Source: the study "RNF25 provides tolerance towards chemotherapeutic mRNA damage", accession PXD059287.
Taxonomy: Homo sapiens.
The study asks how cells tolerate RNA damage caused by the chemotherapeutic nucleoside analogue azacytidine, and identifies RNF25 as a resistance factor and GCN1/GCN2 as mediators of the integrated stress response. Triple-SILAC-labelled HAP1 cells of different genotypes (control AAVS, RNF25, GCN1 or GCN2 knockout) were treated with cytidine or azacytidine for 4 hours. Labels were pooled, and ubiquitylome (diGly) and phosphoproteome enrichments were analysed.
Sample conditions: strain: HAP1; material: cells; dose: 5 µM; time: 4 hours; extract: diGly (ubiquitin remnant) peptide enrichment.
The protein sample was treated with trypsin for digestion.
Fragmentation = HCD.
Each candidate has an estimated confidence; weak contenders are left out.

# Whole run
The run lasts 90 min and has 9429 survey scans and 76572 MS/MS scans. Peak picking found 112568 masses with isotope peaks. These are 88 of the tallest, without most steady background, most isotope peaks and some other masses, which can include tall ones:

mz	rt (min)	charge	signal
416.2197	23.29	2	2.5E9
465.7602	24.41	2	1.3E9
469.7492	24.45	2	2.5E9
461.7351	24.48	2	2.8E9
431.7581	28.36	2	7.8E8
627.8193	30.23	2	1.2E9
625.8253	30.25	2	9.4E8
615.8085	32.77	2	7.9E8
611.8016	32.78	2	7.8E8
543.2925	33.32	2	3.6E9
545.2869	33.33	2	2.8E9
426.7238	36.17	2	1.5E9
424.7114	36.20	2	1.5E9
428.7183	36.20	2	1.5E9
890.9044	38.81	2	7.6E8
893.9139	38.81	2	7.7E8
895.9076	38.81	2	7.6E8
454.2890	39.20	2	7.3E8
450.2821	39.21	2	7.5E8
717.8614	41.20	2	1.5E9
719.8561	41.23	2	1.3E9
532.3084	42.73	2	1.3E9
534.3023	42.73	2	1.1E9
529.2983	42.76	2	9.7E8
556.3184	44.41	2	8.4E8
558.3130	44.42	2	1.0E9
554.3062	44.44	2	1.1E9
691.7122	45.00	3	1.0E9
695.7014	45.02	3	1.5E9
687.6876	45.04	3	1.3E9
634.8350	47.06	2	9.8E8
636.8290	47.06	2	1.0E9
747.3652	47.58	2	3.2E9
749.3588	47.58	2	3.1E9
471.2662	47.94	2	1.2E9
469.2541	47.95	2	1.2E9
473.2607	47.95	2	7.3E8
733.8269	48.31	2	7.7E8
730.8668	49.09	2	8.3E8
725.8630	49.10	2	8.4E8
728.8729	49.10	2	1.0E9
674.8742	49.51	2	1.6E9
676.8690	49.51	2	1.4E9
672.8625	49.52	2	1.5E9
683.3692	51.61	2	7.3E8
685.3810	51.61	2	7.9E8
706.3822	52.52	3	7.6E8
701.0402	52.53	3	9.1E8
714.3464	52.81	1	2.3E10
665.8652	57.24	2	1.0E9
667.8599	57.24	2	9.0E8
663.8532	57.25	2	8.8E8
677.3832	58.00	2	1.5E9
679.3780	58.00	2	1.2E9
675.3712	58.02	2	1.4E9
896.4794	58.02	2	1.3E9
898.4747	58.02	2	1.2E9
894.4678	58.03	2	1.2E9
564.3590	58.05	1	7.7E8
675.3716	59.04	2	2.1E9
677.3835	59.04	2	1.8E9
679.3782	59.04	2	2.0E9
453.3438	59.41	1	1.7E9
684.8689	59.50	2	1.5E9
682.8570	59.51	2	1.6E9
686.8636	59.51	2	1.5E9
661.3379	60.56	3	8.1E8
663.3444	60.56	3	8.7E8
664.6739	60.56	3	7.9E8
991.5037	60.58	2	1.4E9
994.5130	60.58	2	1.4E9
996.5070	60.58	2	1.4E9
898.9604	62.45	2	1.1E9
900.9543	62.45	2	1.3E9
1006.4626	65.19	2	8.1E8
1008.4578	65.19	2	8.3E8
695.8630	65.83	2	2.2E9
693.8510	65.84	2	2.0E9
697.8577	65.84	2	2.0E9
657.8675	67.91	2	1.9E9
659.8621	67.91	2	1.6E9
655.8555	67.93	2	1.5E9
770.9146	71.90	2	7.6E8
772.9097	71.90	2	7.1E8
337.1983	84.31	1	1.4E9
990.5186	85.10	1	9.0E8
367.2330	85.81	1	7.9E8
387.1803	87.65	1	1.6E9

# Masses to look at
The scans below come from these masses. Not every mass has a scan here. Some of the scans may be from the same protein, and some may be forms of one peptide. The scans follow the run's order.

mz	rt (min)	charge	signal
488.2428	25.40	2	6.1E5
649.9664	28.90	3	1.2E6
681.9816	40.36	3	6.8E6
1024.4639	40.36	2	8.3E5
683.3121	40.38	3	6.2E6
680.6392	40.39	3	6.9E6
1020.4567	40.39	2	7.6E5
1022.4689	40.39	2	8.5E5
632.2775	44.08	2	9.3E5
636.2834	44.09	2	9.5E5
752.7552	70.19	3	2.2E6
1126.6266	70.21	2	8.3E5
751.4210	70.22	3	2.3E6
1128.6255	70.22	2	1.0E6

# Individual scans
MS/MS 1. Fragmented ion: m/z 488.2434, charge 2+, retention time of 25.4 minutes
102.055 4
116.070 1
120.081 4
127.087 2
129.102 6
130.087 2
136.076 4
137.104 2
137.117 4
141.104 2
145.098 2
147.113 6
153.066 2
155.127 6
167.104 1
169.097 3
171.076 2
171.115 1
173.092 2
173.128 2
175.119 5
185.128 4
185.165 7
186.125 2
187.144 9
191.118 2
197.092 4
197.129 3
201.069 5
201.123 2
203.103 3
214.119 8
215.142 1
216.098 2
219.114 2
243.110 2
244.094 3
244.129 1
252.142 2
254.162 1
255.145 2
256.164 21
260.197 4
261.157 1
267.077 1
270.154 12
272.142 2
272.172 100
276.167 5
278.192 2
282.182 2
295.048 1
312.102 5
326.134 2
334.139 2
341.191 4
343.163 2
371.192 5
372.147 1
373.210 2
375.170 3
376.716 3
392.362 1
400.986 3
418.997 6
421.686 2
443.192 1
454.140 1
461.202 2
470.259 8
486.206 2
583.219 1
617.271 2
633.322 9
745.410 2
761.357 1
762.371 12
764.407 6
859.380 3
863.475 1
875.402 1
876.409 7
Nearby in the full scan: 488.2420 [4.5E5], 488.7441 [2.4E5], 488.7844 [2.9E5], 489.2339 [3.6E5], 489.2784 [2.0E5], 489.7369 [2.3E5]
Best hit: VNEYVDAR(+10.01)
Confidence: high
Alternative assignments: none close
Assigned peaks: y(1) +R(+10.01) 185.128; y(2) +A 256.164; y(3) +D 371.192; y(4) +V 470.259; y(5) +Y 633.322; y(6) +E 762.371; y(7) +N 876.409; b(2) +VN 214.119; b(3) +E 343.163; y(7)-NH3 859.380; b(2)-NH3 197.092; b(3)-NH3 326.134; a(2) 186.125; imm(E) 102.055; imm(Y) 136.076

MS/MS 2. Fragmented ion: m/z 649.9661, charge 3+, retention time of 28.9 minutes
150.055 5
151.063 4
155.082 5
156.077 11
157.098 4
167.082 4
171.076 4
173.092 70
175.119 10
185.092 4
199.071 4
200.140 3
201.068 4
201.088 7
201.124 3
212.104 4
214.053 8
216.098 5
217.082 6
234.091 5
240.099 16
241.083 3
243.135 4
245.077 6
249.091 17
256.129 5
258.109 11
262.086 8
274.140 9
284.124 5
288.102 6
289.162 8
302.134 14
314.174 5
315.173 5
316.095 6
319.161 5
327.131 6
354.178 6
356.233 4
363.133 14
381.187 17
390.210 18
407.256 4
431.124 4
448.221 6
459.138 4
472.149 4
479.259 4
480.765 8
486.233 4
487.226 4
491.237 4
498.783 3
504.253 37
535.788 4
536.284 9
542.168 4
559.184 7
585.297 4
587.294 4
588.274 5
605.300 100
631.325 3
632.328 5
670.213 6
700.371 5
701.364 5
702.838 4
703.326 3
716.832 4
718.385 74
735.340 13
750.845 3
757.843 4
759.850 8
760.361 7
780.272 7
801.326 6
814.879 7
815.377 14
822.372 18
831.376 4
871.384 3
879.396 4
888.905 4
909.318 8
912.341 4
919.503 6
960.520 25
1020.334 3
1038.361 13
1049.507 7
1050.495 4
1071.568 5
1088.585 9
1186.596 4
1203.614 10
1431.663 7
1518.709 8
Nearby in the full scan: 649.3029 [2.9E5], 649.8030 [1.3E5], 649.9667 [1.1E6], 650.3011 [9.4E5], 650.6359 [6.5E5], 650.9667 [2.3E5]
Best hit: TAEQSC[+125.0477]DQK[+114.0429]LTNTNR
Confidence: fairly high
Alternative assignments: none close
Assigned peaks: y(1) +R 175.119; y(2) +N 289.162; y(3) +T 390.210; y(4) +N 504.253; y(5) +T 605.300; y(6) +L 718.385; y(7) +K[+114.0429] 960.520; y(7)++ 480.765; y(8) +Q 1088.585; y(9) +D 1203.614; y(10) +C[+125.0477] 1431.663; y(11) +S 1518.709; y(11)++ 759.850; b(2) +TA 173.092; b(3) +E 302.134; y(4)-NH3 487.226; y(5)-H2O 587.294; y(5)-NH3 588.274; y(6)-H2O 700.371; y(6)-NH3 701.364; y(8)-H2O++ 535.788; y(8)-NH3++ 536.284; y(11)-H2O++ 750.845; y(12)-H2O++ 814.879; y(13)-H2O++ 879.396; b(2)-H2O 155.082; b(3)-H2O 284.124; a(3) 274.140; int(AE) 201.088; int(QS) 216.098; int(EQ-H2O) 240.099; int(EQ) 258.109; int(SC[+125.0477]-CO) 288.102; int(SC[+125.0477]) 316.095; int(SC[+125.0477]D) 431.124; int(C[+125.0477]DQ) 472.149; int(DQK[+114.0429]) 486.233; int(QSC[+125.0477]D) 559.184; y(12)-H2O++ iso1 815.377

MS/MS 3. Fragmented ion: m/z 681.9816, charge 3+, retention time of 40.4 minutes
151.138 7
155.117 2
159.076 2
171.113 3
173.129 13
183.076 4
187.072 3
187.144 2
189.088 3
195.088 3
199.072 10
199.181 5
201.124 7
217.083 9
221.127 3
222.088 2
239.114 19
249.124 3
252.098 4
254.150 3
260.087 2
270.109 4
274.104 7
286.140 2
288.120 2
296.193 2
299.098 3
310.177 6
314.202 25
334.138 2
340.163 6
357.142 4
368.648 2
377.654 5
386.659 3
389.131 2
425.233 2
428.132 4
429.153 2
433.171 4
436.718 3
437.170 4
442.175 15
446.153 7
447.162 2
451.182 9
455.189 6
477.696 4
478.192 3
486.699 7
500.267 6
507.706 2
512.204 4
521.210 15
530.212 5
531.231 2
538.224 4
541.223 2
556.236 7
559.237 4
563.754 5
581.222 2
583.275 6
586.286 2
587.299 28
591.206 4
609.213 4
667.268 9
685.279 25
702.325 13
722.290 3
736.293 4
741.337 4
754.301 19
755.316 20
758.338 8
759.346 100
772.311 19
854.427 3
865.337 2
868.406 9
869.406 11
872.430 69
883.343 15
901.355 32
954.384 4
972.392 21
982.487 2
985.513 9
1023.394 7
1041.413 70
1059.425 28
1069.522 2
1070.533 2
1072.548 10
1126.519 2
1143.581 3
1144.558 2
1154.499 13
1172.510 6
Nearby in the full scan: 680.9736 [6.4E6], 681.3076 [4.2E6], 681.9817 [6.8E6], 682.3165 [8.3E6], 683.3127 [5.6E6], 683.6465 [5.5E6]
Best hit: THTDTESEASILGDSGEYK(+4.03)
Confidence: high
Alternative assignments: none close
Assigned peaks: y(1) +K(+4.03) 151.138; y(2) +Y 314.202; y(4) +GE 500.267; y(5) +S 587.299; y(6) +D 702.325; y(7) +G 759.346; y(8) +L 872.430; y(8)++ 436.718; y(9) +I 985.513; y(10) +S 1072.548; y(11) +A 1143.581; b(2) +TH 239.114; b(3) +T 340.163; b(4) +D 455.189; b(5) +T 556.236; b(6) +E 685.279; b(7) +S 772.311; b(7)++ 386.659; b(8) +E 901.355; b(8)++ 451.182; b(9) +A 972.392; b(9)++ 486.699; b(10) +S 1059.425; b(10)++ 530.212; b(11) +I 1172.510; y(2)-H2O 296.193; y(3)-H2O 425.233; y(7)-H2O 741.337; y(8)-H2O 854.427; b(5)-H2O 538.224; b(6)-H2O 667.268; b(6)-H2O++ 334.138; b(7)-H2O 754.301; b(7)-H2O++ 377.654; b(8)-H2O 883.343; b(8)-H2O++ 442.175; b(9)-H2O 954.384; b(9)-H2O++ 477.696; b(10)-H2O 1041.413; b(10)-H2O++ 521.210; b(11)-H2O 1154.499; int(AS) 159.076; int(LG) 171.113; int(SI-CO) 173.129; int(GE) 187.072; int(TD-CO) 189.088; int(TD-H2O) 199.072; int(SI) 201.124; int(TD) 217.083; int(GDS) 260.087; int(SEA-H2O) 270.109; int(SGE) 274.104; int(LGD) 286.140; int(SEA) 288.120; int(DSGE) 389.131; int(SGEY) 437.170

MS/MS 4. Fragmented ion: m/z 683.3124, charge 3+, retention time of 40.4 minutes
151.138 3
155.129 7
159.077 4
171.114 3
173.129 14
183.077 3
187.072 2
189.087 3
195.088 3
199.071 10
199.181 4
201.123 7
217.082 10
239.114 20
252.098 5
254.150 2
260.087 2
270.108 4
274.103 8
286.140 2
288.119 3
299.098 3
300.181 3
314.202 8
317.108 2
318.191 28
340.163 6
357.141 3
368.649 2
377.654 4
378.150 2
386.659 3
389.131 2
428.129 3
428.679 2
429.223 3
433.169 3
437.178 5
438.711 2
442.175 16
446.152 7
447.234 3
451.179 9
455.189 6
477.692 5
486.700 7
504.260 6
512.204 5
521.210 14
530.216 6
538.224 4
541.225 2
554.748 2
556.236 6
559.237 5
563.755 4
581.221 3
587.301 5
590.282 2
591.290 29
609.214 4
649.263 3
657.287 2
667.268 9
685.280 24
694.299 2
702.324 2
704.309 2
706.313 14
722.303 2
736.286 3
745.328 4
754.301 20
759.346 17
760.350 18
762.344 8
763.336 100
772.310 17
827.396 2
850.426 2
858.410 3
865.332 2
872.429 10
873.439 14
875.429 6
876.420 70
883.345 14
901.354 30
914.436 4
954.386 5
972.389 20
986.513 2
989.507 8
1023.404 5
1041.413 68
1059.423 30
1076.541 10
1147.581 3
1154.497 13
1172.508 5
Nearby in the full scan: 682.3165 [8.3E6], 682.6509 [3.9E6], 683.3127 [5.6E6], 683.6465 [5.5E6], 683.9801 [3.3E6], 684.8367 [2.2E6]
Compared with scan 3, this peptide measures about 3.99 Da heavier. Shared peaks include that scan's b(7)++, b(8), b(8)++, b(9), b(9)++, b(10), b(10)++ and b(11). Moved by the same mass: scan 3's y(1) to 155.129, y(2) to 318.191, y(4) to 504.260, y(5) to 591.290, y(6) to 706.313.
Best hit: THTDTESEASILGDSGEYK(+8.01)
Confidence: high
Alternative assignments: none close
Assigned peaks: y(1) +K(+8.01) 155.129; y(2) +Y 318.191; y(3) +E 447.234; y(4) +G 504.260; y(5) +S 591.290; y(6) +D 706.313; y(7) +G 763.336; y(8) +L 876.420; y(8)++ 438.711; y(9) +I 989.507; y(10) +S 1076.541; y(11) +A 1147.581; b(2) +TH 239.114; b(3) +T 340.163; b(4) +D 455.189; b(5) +T 556.236; b(6) +E 685.280; b(7) +S 772.310; b(7)++ 386.659; b(8) +E 901.354; b(8)++ 451.179; b(9) +A 972.389; b(9)++ 486.700; b(10) +S 1059.423; b(10)++ 530.216; b(11) +I 1172.508; y(2)-H2O 300.181; y(3)-H2O 429.223; y(7)-H2O 745.328; y(8)-H2O 858.410; b(4)-H2O 437.178; b(5)-H2O 538.224; b(6)-H2O 667.268; b(7)-H2O 754.301; b(7)-H2O++ 377.654; b(8)-H2O 883.345; b(8)-H2O++ 442.175; b(9)-H2O 954.386; b(9)-H2O++ 477.692; b(10)-H2O 1041.413; b(10)-H2O++ 521.210; b(11)-H2O 1154.497; a(6) 657.287; int(AS) 159.077; int(LG) 171.114; int(SI-CO) 173.129; int(GE) 187.072; int(TD-CO) 189.087; int(TD-H2O) 199.071; int(SI) 201.123; int(TD) 217.082; int(GDS) 260.087; int(SEA-H2O) 270.108; int(SGE) 274.103; int(LGD) 286.140; int(SEA) 288.119; int(GDSG) 317.108; int(DSGE) 389.131

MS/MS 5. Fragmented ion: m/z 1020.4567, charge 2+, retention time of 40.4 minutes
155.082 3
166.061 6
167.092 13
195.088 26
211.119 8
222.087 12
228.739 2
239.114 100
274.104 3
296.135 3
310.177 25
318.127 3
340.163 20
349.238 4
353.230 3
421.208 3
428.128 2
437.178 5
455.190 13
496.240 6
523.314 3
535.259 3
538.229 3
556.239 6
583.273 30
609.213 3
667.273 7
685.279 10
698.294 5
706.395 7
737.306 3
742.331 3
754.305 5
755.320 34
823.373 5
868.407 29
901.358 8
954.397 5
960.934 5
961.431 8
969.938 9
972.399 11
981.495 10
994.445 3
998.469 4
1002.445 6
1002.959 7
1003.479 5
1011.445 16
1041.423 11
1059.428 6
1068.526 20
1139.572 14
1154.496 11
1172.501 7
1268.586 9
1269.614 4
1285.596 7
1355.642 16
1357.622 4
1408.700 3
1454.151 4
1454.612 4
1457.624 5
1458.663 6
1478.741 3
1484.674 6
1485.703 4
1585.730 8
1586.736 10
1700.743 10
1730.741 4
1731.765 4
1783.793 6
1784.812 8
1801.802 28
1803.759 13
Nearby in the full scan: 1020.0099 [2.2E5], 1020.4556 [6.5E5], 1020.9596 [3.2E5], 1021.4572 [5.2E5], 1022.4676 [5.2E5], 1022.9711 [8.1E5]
Relative to scan 3, the neutral mass is about 4.02 Da lighter. Shared peaks include that scan's b(3), b(4), b(5), b(6), b(8), b(9), b(10) and b(11). Moved by the same mass: that scan's y(2) to 310.177, y(4) to 496.240, y(5) to 583.273, y(6) to 698.294, y(7) to 755.320.
Best hit: THTDTESEASILGDSGEYK
Confidence: high
Alternative assignments: none close
Assigned peaks: y(2) +YK 310.177; y(4) +GE 496.240; y(5) +S 583.273; y(6) +D 698.294; y(7) +G 755.320; y(8) +L 868.407; y(9) +I 981.495; y(10) +S 1068.526; y(11) +A 1139.572; y(12) +E 1268.586; y(13) +S 1355.642; y(14) +E 1484.674; y(15) +T 1585.730; y(16) +D 1700.743; y(17) +T 1801.802; y(18)++ +H 969.938; b(2) +TH 239.114; b(3) +T 340.163; b(4) +D 455.190; b(5) +T 556.239; b(6) +E 685.279; b(8) +SE 901.358; b(9) +A 972.399; b(10) +S 1059.428; b(11) +I 1172.501; b(12) +L 1285.596; b(14) +GD 1457.624; b(17) +SGE 1730.741; y(3)-H2O 421.208; y(7)-H2O 737.306; y(17)-H2O 1783.793; y(18)-H2O++ 960.934; y(18)-NH3++ 961.431; b(4)-H2O 437.178; b(5)-H2O 538.229; b(6)-H2O 667.273; b(7)-H2O 754.305; b(9)-H2O 954.397; b(10)-H2O 1041.423; b(11)-H2O 1154.496; a(2) 211.119; precursor-H2O++ 1011.445; int(SGE) 274.104; y(15) iso1 1586.736

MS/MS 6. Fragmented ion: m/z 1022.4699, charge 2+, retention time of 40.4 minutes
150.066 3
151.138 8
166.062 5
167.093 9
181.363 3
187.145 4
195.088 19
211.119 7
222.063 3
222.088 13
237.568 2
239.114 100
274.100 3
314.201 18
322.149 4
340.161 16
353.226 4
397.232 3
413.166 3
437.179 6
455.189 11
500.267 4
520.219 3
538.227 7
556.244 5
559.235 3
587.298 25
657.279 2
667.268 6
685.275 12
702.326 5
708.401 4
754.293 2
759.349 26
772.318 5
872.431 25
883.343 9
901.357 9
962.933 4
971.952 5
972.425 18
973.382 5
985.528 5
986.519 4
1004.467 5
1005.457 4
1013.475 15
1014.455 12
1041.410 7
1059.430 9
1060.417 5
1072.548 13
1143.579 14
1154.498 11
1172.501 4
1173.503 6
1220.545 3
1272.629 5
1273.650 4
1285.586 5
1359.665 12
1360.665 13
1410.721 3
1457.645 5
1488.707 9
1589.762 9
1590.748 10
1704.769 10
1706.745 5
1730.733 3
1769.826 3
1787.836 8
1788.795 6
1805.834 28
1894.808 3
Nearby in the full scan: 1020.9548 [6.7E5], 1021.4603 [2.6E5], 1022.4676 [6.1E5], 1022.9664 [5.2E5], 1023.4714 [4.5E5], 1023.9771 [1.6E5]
Same neutral mass as scan 3, at another charge and at about the same time. Shared peaks include scan 3's y(4), y(5), y(6), y(7), y(8), y(9), y(10) and y(11).
Best hit: THTDTESEASILGDSGEYK(+4.03)
Confidence: high
Alternative assignments: none close
Assigned peaks: y(1) +K(+4.03) 151.138; y(2) +Y 314.201; y(4) +GE 500.267; y(5) +S 587.298; y(6) +D 702.326; y(7) +G 759.349; y(8) +L 872.431; y(9) +I 985.528; y(10) +S 1072.548; y(11) +A 1143.579; y(12) +E 1272.629; y(13) +S 1359.665; y(14) +E 1488.707; y(15) +T 1589.762; y(16) +D 1704.769; y(17) +T 1805.834; y(18)++ +H 971.952; b(2) +TH 239.114; b(3) +T 340.161; b(4) +D 455.189; b(5) +T 556.244; b(6) +E 685.275; b(7) +S 772.318; b(8) +E 901.357; b(10) +AS 1059.430; b(11) +I 1172.501; b(12) +L 1285.586; b(14) +GD 1457.645; b(17) +SGE 1730.733; y(17)-H2O 1787.836; y(17)-NH3 1788.795; y(18)-H2O++ 962.933; b(3)-H2O 322.149; b(4)-H2O 437.179; b(5)-H2O 538.227; b(6)-H2O 667.268; b(7)-H2O 754.293; b(8)-H2O 883.343; b(10)-H2O 1041.410; b(11)-H2O 1154.498; a(2) 211.119; precursor-H2O++ 1013.475; b(11) iso1 1173.503; y(13) iso1 1360.665

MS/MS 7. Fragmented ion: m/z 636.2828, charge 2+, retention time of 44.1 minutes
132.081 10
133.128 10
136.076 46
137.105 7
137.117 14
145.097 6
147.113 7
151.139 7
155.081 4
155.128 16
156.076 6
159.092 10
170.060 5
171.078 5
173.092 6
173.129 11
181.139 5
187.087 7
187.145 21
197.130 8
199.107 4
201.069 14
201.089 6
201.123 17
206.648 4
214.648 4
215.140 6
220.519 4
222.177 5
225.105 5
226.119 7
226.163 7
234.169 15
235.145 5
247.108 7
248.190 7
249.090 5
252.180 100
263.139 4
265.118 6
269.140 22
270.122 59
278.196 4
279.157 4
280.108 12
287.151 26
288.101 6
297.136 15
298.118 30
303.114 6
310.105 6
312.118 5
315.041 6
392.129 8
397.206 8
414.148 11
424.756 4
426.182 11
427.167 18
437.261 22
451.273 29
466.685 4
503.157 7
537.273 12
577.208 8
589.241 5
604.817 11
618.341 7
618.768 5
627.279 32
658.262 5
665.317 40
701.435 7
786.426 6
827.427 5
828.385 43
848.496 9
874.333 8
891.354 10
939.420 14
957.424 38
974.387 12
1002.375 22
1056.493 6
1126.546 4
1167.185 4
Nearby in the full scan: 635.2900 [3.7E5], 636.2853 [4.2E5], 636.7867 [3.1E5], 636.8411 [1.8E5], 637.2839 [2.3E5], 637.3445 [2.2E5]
Best hit: QWEYC[+125.0477]GQPK[+8.0142]
Confidence: fairly high
Alternative assignments: none close
Assigned peaks: y(1) +K[+8.0142] 155.128; y(2) +P 252.180; y(4) +GQ 437.261; y(5) +C[+125.0477] 665.317; y(6) +Y 828.385; y(7) +E 957.424; y(1)-H2O 137.117; y(2)-H2O 234.169; y(7)-H2O 939.420; b(2)-H2O 297.136; b(2)-NH3 298.118; b(3)-H2O 426.182; b(4)-H2O 589.241; b(7)-H2O 1002.375; a(2) 287.151; precursor-H2O++ 627.279; int(QP) 226.119; int(YC[+125.0477]) 392.129; int(C[+125.0477]GQ) 414.148; int(YC[+125.0477]GQ) 577.208; imm(Y) 136.076; imm(W) 159.092

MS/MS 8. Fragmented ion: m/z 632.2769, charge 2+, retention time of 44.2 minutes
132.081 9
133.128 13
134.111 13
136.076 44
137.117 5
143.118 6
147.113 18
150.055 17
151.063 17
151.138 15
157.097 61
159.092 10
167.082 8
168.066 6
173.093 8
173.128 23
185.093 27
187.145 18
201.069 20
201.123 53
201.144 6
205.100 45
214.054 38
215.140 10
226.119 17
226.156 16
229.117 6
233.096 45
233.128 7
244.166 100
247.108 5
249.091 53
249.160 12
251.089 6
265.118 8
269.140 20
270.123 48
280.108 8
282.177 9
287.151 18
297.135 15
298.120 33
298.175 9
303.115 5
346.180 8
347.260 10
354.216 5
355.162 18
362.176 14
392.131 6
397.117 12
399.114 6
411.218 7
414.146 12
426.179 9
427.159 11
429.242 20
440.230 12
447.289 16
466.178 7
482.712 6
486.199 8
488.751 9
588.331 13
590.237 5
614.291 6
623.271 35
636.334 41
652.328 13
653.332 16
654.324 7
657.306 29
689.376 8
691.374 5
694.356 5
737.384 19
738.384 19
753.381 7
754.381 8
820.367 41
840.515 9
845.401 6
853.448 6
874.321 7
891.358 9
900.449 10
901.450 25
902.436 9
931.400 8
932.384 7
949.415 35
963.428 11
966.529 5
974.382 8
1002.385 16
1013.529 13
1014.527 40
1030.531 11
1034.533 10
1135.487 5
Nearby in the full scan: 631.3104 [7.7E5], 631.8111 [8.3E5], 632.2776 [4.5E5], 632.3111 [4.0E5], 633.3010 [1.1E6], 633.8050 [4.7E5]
Relative to scan 7, the neutral mass is about 8.01 Da lighter. Shifted by that mass: scan 7's y(1) to 147.113, y(2) to 244.166, y(4) to 429.242, y(5) to 657.306, y(6) to 820.367.
Best hit: QWEYC[+125.0477]GQPK
Confidence: fairly high
Alternative assignments: none close
Assigned peaks: y(1) +K 147.113; y(2) +P 244.166; y(4) +GQ 429.242; y(5) +C[+125.0477] 657.306; y(6) +Y 820.367; y(7) +E 949.415; y(8) +W 1135.487; y(2)-H2O 226.156; y(3)-H2O 354.216; y(7)-H2O 931.400; y(7)-NH3 932.384; b(2)-H2O 297.135; b(2)-NH3 298.120; b(3)-H2O 426.179; b(3)-NH3 427.159; b(6)-H2O 874.321; b(7)-H2O 1002.385; a(2) 287.151; precursor-H2O++ 623.271; int(C[+125.0477]GQ) 414.146; imm(Y) 136.076; imm(W) 159.092

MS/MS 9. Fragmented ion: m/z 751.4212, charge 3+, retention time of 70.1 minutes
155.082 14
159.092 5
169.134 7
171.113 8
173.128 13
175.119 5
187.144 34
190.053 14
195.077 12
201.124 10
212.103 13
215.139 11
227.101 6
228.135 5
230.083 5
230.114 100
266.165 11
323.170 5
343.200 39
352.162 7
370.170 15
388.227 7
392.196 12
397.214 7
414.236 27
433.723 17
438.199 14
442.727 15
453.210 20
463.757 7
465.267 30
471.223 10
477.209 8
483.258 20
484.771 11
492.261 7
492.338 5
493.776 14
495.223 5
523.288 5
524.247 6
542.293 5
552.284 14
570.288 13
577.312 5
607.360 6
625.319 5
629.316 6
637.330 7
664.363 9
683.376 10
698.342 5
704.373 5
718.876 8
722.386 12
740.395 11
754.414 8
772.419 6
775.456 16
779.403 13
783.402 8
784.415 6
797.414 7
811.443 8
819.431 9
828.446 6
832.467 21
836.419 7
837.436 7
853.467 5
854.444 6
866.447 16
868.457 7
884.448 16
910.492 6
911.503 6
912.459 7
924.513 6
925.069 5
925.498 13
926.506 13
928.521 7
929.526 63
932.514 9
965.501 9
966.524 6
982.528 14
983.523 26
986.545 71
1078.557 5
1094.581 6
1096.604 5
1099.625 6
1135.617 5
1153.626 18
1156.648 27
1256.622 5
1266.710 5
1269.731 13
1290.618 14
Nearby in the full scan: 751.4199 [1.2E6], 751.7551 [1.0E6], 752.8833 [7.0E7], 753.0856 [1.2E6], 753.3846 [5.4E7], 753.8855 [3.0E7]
Best hit: TQIAPGSQTVLGIGPGPADLIDK(+4.03)
Confidence: high
Alternative assignments: none close
Assigned peaks: y(2) +DK(+4.03) 266.165; y(4) +LI 492.338; y(5) +D 607.360; y(7) +PA 775.456; y(7)++ 388.227; y(8) +G 832.467; y(9) +P 929.526; y(9)++ 465.267; y(10) +G 986.545; y(10)++ 493.776; y(11) +I 1099.625; y(12) +G 1156.648; y(13) +L 1269.731; b(2) +TQ 230.114; b(3) +I 343.200; b(4) +A 414.236; b(8) 783.402; b(9) +T 884.448; b(10) +V 983.523; b(11) +L 1096.604; b(12) +G 1153.626; b(13) +I 1266.710; y(9)-H2O 911.503; y(10)-H2O++ 484.771; b(2)-H2O 212.103; b(4)-NH3 397.214; b(7)-H2O 637.330; b(9)-H2O 866.447; b(10)-H2O 965.501; b(12)-H2O 1135.617; int(PG) 155.082; int(LG) 171.113; int(TV-CO) 173.128; int(TV) 201.124; int(GIG) 228.135; int(PGPA) 323.170; int(PGSQ) 370.170; int(PGPAD) 438.199; int(PGSQT) 471.223; int(PGSQTV) 570.288; int(PADLID) 625.319

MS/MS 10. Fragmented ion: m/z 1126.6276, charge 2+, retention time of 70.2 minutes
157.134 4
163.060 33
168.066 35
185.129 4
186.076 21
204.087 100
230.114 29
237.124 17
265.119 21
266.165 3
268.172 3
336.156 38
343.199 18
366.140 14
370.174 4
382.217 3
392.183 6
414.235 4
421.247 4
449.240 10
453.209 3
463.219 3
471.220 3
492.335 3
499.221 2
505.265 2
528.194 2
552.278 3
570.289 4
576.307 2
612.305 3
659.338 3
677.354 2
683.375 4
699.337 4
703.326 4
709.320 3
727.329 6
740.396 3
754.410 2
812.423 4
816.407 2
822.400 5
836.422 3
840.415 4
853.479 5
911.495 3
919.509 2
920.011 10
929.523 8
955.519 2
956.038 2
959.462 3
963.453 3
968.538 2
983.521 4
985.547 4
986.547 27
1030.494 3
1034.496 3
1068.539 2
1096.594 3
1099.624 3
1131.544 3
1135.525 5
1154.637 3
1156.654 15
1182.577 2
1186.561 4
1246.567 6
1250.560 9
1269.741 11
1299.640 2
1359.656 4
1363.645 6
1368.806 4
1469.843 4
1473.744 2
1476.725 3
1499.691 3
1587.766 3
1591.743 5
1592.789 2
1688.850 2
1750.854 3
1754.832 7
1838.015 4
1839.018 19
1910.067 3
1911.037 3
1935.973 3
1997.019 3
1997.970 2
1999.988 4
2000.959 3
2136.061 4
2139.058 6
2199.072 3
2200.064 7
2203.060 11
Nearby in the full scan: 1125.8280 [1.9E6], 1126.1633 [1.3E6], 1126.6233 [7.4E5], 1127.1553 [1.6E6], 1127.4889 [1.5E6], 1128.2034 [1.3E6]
Same neutral mass as scan 9, in a different charge state and at about the same time. Shared peaks include that scan's b(11), y(2), y(4), y(9), y(10), y(11), y(12) and y(13).
Best hit: TQIAPGSQTVLGIGPGPADLIDK(+4.03)
Confidence: high
Alternative assignments: none close
Assigned peaks: y(2) +DK(+4.03) 266.165; y(4) +LI 492.335; y(9) 929.523; y(10) +G 986.547; y(11) +I 1099.624; y(12) +G 1156.654; y(13) +L 1269.741; y(14) +V 1368.806; y(15) +T 1469.843; y(19) 1839.018; y(19)++ 920.011; y(20) +A 1910.067; y(20)++ 955.519; b(2) +TQ 230.114; b(3) +I 343.199; b(4) +A 414.235; b(10) 983.521; b(11) +L 1096.594; y(10)-H2O 968.538; y(19)-NH3++ 911.495; int(PGSQ) 370.174; int(PGSQT) 471.220; int(PGSQTV) 570.289

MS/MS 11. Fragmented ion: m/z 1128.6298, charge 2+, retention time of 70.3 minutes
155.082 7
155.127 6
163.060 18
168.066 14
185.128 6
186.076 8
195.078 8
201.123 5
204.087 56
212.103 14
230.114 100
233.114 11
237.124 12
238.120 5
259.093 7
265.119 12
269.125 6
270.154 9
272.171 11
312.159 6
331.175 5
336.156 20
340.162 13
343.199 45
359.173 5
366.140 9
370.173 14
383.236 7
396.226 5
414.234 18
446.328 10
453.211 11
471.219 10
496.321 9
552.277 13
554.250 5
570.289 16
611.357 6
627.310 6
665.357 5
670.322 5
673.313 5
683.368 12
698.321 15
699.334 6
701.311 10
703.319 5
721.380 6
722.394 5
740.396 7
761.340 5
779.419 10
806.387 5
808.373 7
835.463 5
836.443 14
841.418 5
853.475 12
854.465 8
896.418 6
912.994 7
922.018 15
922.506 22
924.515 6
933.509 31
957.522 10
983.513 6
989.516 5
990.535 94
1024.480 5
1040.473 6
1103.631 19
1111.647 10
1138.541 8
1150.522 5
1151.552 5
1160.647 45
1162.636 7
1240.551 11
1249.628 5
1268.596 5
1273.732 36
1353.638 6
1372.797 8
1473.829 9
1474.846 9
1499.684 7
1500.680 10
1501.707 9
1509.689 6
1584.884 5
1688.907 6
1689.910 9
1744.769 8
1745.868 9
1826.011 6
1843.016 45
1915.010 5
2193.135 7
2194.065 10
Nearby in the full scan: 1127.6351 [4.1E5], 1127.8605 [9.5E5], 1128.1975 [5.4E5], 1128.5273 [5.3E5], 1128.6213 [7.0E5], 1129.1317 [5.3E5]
Relative to scan 9, this peptide measures about 4.00 Da heavier. Recurring here: that scan's b(2), b(3), b(4) and b(10). Moved by the same mass: scan 9's y(5) to 611.357, y(9) to 933.509, y(10) to 990.535, y(11) to 1103.631, y(12) to 1160.647.
Best hit: TQIAPGSQTVLGIGPGPADLIDK(+8.01)
Confidence: fairly high
Alternative assignments: none close
Assigned peaks: y(1) +K(+8.01) 155.127; y(2) +D 270.154; y(3) +I 383.236; y(4) +L 496.321; y(5) +D 611.357; y(9) 933.509; y(10) +G 990.535; y(11) +I 1103.631; y(12) +G 1160.647; y(13) +L 1273.732; y(14) +V 1372.797; y(15) +T 1473.829; y(17) +SQ 1688.907; y(19) +PG 1843.016; y(19)++ 922.018; y(20)++ +A 957.522; b(2) +TQ 230.114; b(3) +I 343.199; b(4) +A 414.234; b(10) 983.513; y(6)-NH3 665.357; y(16)-NH3 1584.884; y(17)-NH3++ 836.443; y(19)-NH3 1826.011; y(19)-H2O++ 912.994; b(2)-H2O 212.103; b(4)-H2O 396.226; int(PG) 155.082; int(IA) 185.128; int(TV) 201.123; int(PGSQ) 370.173; int(PGSQT) 471.219; int(PGSQTV) 570.289; y(17) iso1 1689.910

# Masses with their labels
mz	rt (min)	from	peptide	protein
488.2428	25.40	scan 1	VNEYVDAR(+10.01)	UHRF1
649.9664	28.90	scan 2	TAEQSC[+125.0477]DQK[+114.0429]LTNTNR	UHRF1
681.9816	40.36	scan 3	THTDTESEASILGDSGEYK(+4.03)	PTRH2
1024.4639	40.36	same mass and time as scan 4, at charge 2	THTDTESEASILGDSGEYK(+8.01)	PTRH2
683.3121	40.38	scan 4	THTDTESEASILGDSGEYK(+8.01)	PTRH2
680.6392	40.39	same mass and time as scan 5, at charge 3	THTDTESEASILGDSGEYK	PTRH2
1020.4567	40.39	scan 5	THTDTESEASILGDSGEYK	PTRH2
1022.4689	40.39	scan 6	THTDTESEASILGDSGEYK(+4.03)	PTRH2
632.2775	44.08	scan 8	QWEYC[+125.0477]GQPK	PTRH2
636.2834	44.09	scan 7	QWEYC[+125.0477]GQPK[+8.0142]	PTRH2
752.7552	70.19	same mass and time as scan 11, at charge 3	TQIAPGSQTVLGIGPGPADLIDK(+8.01)	PTRH2
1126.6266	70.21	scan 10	TQIAPGSQTVLGIGPGPADLIDK(+4.03)	PTRH2
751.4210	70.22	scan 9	TQIAPGSQTVLGIGPGPADLIDK(+4.03)	PTRH2
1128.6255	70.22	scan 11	TQIAPGSQTVLGIGPGPADLIDK(+8.01)	PTRH2

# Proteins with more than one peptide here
- Scans 1 and 2: 2 peptides of E3 ubiquitin-protein ligase UHRF1 (UHRF1, Q96T88). These scans cover residues 137-144 and 492-506 of its 793 residues.
- Scans 3, 4, 5, 6, 7, 8, 9, 10 and 11: 3 peptides of Peptidyl-tRNA hydrolase 2, mitochondrial (PTRH2, Q9Y3E5). These scans cover residues 48-66, 107-115 and 149-171 of its 179 residues.